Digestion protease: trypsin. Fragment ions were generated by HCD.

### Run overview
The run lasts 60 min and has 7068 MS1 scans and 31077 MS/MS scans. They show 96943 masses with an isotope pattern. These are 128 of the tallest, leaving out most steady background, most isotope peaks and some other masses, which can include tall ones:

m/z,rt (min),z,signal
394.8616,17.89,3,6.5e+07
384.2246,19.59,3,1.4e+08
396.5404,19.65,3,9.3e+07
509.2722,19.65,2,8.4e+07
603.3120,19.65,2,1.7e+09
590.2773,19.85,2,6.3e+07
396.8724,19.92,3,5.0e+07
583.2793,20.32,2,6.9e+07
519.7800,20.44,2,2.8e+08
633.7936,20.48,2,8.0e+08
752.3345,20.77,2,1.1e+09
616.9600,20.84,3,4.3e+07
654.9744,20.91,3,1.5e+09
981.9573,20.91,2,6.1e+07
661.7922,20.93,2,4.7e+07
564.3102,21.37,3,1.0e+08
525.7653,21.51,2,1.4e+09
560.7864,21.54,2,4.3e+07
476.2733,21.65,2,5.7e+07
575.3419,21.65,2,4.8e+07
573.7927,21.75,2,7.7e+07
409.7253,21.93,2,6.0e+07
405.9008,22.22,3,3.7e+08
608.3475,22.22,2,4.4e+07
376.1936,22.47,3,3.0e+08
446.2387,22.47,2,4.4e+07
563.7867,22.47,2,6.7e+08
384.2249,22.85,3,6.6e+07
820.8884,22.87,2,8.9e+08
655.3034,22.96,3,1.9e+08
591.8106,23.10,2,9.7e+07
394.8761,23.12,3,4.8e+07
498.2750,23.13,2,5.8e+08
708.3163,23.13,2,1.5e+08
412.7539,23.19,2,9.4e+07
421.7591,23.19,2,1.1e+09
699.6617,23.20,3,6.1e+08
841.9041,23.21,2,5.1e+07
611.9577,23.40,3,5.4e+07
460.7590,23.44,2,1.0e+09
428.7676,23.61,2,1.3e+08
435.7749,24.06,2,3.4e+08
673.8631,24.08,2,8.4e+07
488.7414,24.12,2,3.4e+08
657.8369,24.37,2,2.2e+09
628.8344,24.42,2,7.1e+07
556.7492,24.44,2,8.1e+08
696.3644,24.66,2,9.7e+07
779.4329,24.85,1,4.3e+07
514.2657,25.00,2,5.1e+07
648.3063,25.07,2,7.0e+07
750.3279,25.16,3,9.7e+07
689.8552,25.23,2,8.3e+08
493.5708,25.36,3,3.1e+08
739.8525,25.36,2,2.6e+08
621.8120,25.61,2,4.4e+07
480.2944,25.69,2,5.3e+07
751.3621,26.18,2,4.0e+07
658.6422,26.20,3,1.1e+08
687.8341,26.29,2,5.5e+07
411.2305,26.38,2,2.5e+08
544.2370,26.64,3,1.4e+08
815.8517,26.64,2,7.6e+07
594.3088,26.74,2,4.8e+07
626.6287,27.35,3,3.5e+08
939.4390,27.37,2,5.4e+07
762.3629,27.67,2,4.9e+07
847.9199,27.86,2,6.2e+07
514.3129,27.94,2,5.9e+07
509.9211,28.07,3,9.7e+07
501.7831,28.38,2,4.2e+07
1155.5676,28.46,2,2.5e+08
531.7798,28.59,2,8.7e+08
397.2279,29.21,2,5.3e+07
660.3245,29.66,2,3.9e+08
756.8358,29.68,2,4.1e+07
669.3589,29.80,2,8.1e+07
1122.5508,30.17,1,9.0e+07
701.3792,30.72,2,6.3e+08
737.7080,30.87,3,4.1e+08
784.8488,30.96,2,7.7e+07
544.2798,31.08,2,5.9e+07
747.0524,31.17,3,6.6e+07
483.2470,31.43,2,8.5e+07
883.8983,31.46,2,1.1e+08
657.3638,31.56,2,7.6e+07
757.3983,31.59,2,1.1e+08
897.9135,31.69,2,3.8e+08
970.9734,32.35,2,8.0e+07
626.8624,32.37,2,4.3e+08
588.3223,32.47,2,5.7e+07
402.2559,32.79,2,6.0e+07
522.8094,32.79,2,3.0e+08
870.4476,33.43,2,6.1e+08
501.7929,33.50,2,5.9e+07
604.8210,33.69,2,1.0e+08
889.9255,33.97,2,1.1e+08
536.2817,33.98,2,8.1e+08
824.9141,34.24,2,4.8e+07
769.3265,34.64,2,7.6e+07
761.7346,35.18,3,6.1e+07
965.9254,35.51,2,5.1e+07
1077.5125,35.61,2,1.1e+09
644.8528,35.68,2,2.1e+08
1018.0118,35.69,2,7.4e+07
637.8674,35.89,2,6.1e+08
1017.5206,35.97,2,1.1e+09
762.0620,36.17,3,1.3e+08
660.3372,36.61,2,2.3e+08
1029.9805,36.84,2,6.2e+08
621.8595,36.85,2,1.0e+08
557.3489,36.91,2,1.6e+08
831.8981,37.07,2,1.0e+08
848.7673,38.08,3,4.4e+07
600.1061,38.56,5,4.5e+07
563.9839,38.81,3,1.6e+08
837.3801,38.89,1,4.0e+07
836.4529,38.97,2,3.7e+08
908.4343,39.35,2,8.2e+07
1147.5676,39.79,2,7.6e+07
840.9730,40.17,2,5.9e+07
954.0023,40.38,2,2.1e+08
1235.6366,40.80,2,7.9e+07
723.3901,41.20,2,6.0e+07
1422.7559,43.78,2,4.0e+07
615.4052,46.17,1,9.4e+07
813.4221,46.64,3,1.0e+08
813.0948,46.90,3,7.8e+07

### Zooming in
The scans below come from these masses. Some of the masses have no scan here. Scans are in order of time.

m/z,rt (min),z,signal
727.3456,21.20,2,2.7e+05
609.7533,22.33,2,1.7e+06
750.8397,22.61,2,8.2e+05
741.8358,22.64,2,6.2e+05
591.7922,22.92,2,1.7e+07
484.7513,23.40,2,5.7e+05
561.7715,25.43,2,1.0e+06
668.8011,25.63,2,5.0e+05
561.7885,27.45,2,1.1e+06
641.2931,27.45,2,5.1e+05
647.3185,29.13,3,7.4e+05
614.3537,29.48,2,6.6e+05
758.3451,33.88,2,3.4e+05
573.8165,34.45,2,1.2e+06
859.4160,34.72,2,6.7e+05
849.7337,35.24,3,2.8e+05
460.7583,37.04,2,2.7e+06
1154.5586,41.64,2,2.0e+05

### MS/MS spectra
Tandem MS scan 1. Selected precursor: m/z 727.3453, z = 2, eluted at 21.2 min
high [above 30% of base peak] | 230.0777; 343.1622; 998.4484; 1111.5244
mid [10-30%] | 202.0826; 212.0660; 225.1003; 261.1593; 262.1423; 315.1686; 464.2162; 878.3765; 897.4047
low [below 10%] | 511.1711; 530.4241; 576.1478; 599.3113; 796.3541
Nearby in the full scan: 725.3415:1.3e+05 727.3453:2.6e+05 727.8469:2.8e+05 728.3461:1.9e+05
Peptide: DNIITTQDDQYK
Assignment confidence: 90%
Other possibilities: none
Fragment ions: 230.08 b2 | 998.45 y8 | 1111.52 y9 | 343.16 b3 | 202.08 a2 | 315.17 a3 | 212.07 b2-H2O | 897.40 y7 | 796.35 y6

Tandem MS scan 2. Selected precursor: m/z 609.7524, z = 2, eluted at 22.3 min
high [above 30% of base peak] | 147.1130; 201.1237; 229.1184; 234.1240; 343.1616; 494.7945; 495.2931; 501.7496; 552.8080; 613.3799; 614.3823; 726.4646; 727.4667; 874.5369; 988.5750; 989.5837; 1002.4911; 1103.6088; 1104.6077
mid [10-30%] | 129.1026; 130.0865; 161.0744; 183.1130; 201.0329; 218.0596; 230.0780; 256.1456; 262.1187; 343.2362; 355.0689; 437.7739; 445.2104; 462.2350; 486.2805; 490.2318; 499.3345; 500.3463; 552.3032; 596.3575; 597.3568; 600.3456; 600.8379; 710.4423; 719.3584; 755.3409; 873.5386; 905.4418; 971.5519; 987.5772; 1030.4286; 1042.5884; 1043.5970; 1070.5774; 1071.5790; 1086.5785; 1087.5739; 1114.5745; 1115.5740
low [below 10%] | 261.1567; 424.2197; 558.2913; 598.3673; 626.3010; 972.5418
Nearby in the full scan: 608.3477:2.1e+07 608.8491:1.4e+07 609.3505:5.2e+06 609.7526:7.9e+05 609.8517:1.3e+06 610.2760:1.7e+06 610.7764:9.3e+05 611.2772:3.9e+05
Peptide: GMGSMEAMYNK
Assignment confidence: 90%
Other possibilities: none
Fragment ions: 147.11 y1 | 130.09 y1-NH3 | 129.10 y1-H2O | 161.07 a2 | 1030.43 y9 | 755.34 y6 | 261.16 y2 | 424.22 y3 | 626.30 y5
Probably co-isolated: LDNFINRPVK [z=2] - 229.12 b2 | 343.16 b3 | 343.24 y3 | 490.23 b4 | 499.33 y4 | 613.38 y5 | 726.46 y6 | 987.58 y8

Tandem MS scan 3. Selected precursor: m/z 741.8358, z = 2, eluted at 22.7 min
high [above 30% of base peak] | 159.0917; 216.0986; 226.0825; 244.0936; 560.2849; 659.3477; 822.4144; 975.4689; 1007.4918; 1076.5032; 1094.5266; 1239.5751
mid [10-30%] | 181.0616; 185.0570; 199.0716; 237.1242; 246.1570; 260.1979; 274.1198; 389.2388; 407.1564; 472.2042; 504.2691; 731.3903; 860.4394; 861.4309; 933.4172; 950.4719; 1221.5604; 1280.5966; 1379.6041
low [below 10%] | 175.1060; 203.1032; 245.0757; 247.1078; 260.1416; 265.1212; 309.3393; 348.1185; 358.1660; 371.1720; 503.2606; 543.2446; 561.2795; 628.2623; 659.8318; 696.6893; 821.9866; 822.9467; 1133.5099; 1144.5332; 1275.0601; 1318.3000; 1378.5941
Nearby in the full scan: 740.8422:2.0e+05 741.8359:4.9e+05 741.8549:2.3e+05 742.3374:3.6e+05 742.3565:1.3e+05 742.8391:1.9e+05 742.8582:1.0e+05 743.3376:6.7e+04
Peptide: NEYTDENIDEIK
Assignment confidence: 99%
Other possibilities: none
Fragment ions: 244.09 b2 | 216.10 a2 | 1076.50 y9 | 1239.58 y10 | 975.47 y8 | 226.08 b2-H2O | 407.16 b3 | 860.44 y7 | 731.39 y6 | 504.27 y4 | 260.20 y2 | 472.20 internal-DENI | 237.12 internal-YT-CO | 389.24 y3 | 1221.56 y10-H2O | 247.11 internal-YT-H2O | 265.12 internal-YT | 245.08 internal-DE

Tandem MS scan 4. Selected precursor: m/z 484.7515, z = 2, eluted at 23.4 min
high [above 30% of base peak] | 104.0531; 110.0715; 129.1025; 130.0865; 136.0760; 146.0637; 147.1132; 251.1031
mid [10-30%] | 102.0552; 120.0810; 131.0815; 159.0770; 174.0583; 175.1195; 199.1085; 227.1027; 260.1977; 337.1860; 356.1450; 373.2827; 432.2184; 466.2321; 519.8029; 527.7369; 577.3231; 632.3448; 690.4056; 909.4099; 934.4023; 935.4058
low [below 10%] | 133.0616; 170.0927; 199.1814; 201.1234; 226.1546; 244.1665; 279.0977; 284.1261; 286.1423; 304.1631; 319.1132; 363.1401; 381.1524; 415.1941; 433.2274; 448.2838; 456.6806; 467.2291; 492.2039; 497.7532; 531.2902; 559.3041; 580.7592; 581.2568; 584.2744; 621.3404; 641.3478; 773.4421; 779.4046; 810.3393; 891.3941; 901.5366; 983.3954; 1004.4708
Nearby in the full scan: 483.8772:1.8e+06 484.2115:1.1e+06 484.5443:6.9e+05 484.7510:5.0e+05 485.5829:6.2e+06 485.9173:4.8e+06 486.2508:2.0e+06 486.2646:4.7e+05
Peptide: DYIETSLK
Assignment confidence: 98%
Other possibilities: none
Fragment ions: 129.10 y1-H2O | 147.11 y1 | 130.09 y1-NH3 | 251.10 a2 | 136.08 imm. Y | 260.20 y2 | 102.06 imm. E | 690.41 y6 | 577.32 y5 | 279.10 b2 | 559.30 y5-H2O | 448.28 y4

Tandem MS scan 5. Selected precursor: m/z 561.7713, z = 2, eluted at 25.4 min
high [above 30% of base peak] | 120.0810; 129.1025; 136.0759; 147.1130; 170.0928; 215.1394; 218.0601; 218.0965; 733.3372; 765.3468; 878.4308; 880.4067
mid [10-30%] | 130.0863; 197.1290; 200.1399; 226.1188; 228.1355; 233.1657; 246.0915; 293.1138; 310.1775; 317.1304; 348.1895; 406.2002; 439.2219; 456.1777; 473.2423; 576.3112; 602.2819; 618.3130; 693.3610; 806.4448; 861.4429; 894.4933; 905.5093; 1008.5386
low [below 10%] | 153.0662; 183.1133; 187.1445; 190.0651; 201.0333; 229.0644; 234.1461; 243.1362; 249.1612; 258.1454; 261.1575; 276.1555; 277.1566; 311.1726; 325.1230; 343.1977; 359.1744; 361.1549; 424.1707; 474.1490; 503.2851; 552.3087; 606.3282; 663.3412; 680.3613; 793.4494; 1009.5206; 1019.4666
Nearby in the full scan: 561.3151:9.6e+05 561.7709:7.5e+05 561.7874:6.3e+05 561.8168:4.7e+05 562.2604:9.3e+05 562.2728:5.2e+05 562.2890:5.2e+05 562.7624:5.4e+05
Peptide: ELFDDENIK
Assignment confidence: 99%
Other possibilities: none
Fragment ions: 120.08 imm. F | 215.14 a2 | 129.10 y1-H2O | 733.34 y6 | 147.11 y1 | 880.41 y7 | 130.09 y1-NH3 | 618.31 y5 | 243.14 b2 | 503.29 y4 | 474.15 internal-DDEN
Probably co-isolated: INTLQIYEK [z=2] - 228.14 b2 | 276.16 y2 | 439.22 y3 | 552.31 y4 | 680.36 y5 | 793.45 y6 | 894.49 y7 | 1008.54 y8

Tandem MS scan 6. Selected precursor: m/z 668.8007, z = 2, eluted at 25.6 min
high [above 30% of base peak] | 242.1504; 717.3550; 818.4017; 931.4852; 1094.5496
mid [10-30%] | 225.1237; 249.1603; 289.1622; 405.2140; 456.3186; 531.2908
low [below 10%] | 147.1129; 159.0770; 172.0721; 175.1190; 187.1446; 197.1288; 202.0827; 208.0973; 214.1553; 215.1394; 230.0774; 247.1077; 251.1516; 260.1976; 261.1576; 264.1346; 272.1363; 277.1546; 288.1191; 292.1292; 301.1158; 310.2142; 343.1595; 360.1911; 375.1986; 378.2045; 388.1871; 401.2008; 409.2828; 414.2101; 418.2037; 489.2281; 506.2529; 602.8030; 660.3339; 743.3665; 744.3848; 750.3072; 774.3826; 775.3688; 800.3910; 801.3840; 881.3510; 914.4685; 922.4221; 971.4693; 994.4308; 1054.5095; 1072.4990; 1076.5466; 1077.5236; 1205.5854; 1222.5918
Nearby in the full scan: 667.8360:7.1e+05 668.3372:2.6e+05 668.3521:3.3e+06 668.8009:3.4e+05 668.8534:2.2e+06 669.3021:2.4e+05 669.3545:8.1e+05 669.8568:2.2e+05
Peptide: NDILMEDMNNK
Assignment confidence: 90%
Other possibilities: none
Fragment ions: 230.08 b2 | 343.16 b3 | 994.43 y8 | 881.35 y7 | 202.08 a2 | 147.11 y1 | 750.31 y6 | 375.20 y3 | 261.16 y2
Probably co-isolated: LQYITGEIENR [z=2] - 175.12 y1 | 242.15 b2 | 289.16 y2 | 405.21 b3 | 418.20 y3 | 531.29 y4 | 660.33 y5 | 717.36 y6 | 818.40 y7 | 931.49 y8 | 1094.55 y9

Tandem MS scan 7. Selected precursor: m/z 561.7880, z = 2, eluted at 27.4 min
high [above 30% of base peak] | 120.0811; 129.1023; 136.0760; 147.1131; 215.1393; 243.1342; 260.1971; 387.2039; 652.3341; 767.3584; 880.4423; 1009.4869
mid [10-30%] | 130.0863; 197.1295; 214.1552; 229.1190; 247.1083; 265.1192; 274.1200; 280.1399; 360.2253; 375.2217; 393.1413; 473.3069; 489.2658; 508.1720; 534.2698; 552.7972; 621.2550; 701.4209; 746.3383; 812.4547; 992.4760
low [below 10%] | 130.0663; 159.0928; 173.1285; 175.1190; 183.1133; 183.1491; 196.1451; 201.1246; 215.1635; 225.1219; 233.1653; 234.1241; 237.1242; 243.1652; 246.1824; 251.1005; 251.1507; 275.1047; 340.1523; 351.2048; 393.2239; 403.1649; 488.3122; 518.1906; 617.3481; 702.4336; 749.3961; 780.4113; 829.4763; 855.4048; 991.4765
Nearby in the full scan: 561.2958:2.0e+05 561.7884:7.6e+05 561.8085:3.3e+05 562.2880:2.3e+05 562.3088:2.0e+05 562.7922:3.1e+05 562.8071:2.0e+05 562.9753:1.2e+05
Peptide: IEIDYNDLK
Assignment confidence: 99%
Other possibilities: none
Fragment ions: 215.14 a2 | 880.44 y7 | 243.13 b2 | 136.08 imm. Y | 767.36 y6 | 1009.49 y8 | 147.11 y1 | 129.10 y1-H2O | 260.20 y2 | 652.33 y5 | 130.09 y1-NH3 | 393.14 internal-DYN | 489.27 y4 | 375.22 y3 | 229.12 internal-ID | 508.17 internal-DYND | 201.12 internal-ID-CO | 991.48 y8-H2O | 225.12 b2-H2O

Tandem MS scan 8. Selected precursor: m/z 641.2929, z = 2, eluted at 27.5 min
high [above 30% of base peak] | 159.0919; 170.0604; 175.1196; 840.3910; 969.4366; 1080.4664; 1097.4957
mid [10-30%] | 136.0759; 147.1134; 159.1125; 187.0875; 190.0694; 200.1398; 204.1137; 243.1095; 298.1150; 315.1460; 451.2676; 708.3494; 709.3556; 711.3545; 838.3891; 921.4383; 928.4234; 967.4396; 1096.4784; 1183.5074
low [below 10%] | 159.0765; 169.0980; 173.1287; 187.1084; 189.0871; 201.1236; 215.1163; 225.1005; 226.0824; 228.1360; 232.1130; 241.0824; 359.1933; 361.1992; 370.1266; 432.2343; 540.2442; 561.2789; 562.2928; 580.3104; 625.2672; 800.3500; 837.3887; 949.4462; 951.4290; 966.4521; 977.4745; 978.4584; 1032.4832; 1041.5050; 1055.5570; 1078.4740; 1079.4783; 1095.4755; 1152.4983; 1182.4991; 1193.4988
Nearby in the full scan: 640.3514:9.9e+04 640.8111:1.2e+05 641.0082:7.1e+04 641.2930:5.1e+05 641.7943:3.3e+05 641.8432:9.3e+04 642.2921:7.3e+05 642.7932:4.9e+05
Peptide: VSEEEFEAWR
Assignment confidence: 99%
Other possibilities: none
Fragment ions: 159.09 imm. W | 175.12 y1 | 708.35 y5 | 159.11 a2 | 169.10 b2-H2O | 432.23 y3 | 187.11 b2 | 361.20 y2 | 837.39 y6 | 561.28 y4 | 1182.50 y9 | 1095.48 y8

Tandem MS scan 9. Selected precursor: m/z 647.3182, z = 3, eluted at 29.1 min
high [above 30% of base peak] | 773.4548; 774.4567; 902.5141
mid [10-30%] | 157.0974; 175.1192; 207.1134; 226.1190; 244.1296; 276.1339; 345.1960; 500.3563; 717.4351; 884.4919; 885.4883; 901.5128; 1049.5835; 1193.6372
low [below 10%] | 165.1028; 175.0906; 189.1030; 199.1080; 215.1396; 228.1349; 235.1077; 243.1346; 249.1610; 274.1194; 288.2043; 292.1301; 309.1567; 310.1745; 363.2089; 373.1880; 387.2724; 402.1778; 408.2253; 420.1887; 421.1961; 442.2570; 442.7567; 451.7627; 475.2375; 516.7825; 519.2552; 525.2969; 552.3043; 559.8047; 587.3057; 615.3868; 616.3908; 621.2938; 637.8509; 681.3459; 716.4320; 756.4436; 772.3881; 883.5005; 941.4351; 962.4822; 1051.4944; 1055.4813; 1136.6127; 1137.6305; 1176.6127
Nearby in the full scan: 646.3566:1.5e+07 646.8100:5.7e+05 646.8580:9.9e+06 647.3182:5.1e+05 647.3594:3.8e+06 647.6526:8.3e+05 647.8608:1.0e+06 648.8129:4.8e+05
Peptide: KSEELANLNEMELEYK
Assignment confidence: 90%
Other possibilities: none
Fragment ions: 772.39 b7 | 681.35 y5 | 1055.48 y8 | 310.17 y2 | 199.11 b2-NH3 | 587.31 b5 | 552.30 y4 | 621.29 b11-H2O^2+ | 941.44 y7
Probably co-isolated: VGSFQGTDIVIR [z=2] - 157.10 b2 | 175.12 y1 | 244.13 b3 | 288.20 y2 | 387.27 y3 | 500.36 y4 | 519.26 b5 | 615.39 y5 | 716.43 y6 | 773.45 y7 | 901.51 y8

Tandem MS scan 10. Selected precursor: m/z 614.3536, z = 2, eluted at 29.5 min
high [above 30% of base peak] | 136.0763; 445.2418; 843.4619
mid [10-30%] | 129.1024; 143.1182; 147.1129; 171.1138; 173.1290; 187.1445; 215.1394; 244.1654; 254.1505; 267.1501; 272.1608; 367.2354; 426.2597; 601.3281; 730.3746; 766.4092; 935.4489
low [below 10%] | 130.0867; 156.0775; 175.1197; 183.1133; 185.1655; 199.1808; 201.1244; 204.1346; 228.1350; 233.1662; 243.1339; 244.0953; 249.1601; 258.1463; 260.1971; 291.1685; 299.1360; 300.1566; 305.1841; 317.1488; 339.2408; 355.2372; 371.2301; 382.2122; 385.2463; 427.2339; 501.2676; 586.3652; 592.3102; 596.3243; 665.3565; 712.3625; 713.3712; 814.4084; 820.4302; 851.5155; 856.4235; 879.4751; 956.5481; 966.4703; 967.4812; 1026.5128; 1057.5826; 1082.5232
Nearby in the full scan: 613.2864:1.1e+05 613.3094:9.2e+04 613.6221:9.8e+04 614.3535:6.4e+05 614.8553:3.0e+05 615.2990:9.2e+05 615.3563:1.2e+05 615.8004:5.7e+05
Peptide: GITIIEGVPGSGK
Assignment confidence: 99%
Other possibilities: none
Fragment ions: 445.24 y5 | 843.46 y9 | 730.37 y8 | 272.16 b3 | 254.15 b3-H2O | 129.10 y1-H2O | 143.12 a2 | 187.14 internal-IT-CO | 367.24 b4-H2O | 601.33 y7 | 244.17 a3 | 147.11 y1 | 215.14 internal-IT | 171.11 b2 | 130.09 y1-NH3 | 385.25 b4 | 427.23 y5-H2O | 956.55 y10 | 291.17 y3 | 204.13 y2 | 712.36 y8-H2O | 299.14 internal-PGSG | 243.13 internal-IE | 1057.58 y11 | 300.16 internal-IEG

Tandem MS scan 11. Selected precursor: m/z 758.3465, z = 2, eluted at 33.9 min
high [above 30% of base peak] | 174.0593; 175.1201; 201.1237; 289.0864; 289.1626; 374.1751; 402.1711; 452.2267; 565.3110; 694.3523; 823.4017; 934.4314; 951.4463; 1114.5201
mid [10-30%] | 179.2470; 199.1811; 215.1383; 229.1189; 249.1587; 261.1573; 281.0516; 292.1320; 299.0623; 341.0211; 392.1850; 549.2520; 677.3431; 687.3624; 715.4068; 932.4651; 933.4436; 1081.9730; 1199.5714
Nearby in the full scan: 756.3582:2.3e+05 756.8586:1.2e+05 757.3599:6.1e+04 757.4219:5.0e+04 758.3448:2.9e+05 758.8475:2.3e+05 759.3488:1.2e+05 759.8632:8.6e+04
Peptide: [Acetyl]-MDLYQEEIYNR
Assignment confidence: 99%
Other possibilities: none
Fragment ions: 1114.52 y8 | 823.40 y6 | 289.09 b2 | 402.17 b3 | 452.23 y3 | 174.06 b1 | 201.12 internal-DL-CO | 934.43 y7-NH3 | 694.35 y5 | 175.12 y1 | 374.18 a3 | 289.16 y2 | 565.31 y4 | 933.44 y7-H2O | 292.13 internal-YQ | 229.12 internal-DL | 549.25 y8-NH3^2+ | 392.19 internal-DLY

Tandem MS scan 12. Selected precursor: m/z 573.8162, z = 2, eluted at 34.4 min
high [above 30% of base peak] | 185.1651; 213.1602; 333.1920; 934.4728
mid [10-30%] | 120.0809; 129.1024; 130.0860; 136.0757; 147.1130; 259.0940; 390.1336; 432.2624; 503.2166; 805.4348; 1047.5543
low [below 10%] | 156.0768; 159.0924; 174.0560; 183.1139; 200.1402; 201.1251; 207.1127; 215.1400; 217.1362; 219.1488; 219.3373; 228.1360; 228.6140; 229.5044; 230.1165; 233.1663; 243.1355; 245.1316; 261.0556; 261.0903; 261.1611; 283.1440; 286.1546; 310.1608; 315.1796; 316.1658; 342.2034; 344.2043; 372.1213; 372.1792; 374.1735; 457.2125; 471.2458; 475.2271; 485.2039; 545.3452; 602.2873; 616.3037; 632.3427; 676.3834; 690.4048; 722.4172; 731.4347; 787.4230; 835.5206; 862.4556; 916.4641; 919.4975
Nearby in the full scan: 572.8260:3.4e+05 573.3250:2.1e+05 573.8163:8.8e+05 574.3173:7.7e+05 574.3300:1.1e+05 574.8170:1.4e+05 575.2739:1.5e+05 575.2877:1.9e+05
Peptide: VLEEMIVWK
Assignment confidence: 99%
Other possibilities: none
Fragment ions: 185.17 a2 | 934.47 y7 | 333.19 y2 | 213.16 b2 | 432.26 y3 | 805.43 y6 | 147.11 y1 | 503.22 internal-LEEM | 129.10 y1-H2O | 390.13 internal-EEM | 1047.55 y8 | 130.09 y1-NH3 | 259.09 internal-EE | 215.14 internal-LE-CO | 602.29 b5 | 676.38 y5 | 545.35 y4 | 243.14 internal-LE | 316.17 y2-NH3 | 286.15 internal-VW | 159.09 imm. W | 261.09 internal-EM | 217.14 internal-MI-CO | 916.46 y7-H2O | 471.25 b4 | 372.12 internal-EEM-H2O | 315.18 y2-H2O | 342.20 b3 | 374.17 internal-EMI | 787.42 y6-H2O | 245.13 internal-MI | 372.18 internal-LEE

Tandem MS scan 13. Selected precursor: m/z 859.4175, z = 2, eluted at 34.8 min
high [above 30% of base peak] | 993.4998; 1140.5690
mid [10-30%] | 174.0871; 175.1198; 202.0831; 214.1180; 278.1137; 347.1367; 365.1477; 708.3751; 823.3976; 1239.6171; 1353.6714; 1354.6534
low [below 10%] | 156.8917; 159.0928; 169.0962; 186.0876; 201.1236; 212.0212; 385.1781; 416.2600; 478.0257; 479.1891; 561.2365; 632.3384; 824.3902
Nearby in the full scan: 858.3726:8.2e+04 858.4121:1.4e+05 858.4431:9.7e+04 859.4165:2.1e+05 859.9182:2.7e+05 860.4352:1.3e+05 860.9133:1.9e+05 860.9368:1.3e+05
Peptide: NSYNVFGIDYELQR
Assignment confidence: 99%
Other possibilities: none
Fragment ions: 1140.57 y9 | 993.50 y8 | 823.40 y6 | 1353.67 y11 | 365.15 b3 | 1239.62 y10 | 202.08 b2 | 175.12 y1 | 708.38 y5 | 278.11 internal-YN | 174.09 a2 | 214.12 internal-NV | 347.14 b3-H2O | 479.19 b4 | 416.26 y3 | 561.24 b5-NH3

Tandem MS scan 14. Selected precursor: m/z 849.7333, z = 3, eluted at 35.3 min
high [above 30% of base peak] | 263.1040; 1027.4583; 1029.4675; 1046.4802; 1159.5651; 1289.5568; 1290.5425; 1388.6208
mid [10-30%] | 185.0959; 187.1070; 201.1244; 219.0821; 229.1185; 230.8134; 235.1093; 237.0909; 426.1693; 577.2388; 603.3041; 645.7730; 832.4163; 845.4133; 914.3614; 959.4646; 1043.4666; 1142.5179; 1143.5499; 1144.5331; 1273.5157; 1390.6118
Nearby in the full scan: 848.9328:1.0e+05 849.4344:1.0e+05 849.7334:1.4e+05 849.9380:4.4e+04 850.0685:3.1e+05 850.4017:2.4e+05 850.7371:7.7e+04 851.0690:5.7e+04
Peptide: DMSTLHDNLFDVISNNQNENVK
Assignment confidence: 90%
Other possibilities: none
Fragment ions: 1046.48 y9 | 1289.56 b11 | 1027.46 b9 | 1388.62 b12 | 263.10 internal-FD | 1029.47 y9-NH3 | 1159.57 y10 | 959.46 y8 | 201.12 internal-IS | 1142.52 b20-H2O^2+ | 219.08 a2 | 603.30 y5 | 914.36 b8 | 845.41 y7 | 235.11 internal-FD-CO

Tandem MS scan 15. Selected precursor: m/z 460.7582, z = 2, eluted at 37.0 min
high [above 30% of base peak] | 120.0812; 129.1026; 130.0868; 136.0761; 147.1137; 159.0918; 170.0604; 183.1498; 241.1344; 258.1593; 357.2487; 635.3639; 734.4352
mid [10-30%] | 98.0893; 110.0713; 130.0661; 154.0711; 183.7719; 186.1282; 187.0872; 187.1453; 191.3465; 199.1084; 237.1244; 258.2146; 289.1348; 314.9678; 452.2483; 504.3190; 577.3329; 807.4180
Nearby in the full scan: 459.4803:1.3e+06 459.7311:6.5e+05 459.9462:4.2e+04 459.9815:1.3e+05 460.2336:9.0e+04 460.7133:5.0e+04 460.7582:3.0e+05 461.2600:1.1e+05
Peptide: WVMFPIK
Assignment confidence: 99%
Other possibilities: none
Fragment ions: 357.25 y3 | 159.09 imm. W | 258.16 a2 | 147.11 y1 | 120.08 imm. F | 130.09 y1-NH3 | 129.10 y1-H2O | 734.44 y6 | 635.36 y5 | 504.32 y4 | 452.25 parent-NH3^2+

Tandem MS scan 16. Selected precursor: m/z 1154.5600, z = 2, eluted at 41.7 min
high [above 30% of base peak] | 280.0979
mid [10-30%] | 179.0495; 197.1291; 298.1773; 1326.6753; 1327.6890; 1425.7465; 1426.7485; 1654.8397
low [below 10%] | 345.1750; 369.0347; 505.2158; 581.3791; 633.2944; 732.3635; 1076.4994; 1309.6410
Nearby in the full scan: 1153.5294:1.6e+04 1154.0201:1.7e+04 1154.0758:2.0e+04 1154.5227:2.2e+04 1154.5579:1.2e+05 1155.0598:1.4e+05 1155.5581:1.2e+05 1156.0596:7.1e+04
Peptide: LTTPTYGDLNHLVSAAMSGVTC[Carbamidomethyl]
Assignment confidence: 60%
Other possibilities: none
Fragment ions: 280.10 y2 | 179.05 y1 | 197.13 b2-H2O | 1654.84 b16 | 1327.69 b12 iso1 | 1426.75 b13 iso1 | 298.18 b3-H2O | 1326.68 b12 | 1425.75 b13 | 1309.64 b12-NH3 | 505.22 y5-H2O

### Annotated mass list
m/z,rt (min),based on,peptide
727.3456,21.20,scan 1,DNIITTQDDQYK
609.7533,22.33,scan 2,GMGSMEAMYNK
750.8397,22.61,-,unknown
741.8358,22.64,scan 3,NEYTDENIDEIK
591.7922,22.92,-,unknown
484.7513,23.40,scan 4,DYIETSLK
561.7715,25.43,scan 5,ELFDDENIK
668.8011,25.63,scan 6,NDILMEDMNNK
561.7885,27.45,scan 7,IEIDYNDLK
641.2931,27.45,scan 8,VSEEEFEAWR
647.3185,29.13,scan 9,KSEELANLNEMELEYK
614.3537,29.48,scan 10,GITIIEGVPGSGK
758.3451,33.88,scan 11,[Acetyl]-MDLYQEEIYNR
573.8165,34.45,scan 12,VLEEMIVWK
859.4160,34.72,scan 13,NSYNVFGIDYELQR
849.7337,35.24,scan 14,DMSTLHDNLFDVISNNQNENVK
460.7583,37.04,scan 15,WVMFPIK
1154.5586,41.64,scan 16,LTTPTYGDLNHLVSAAMSGVTC[Carbamidomethyl] (uncertain)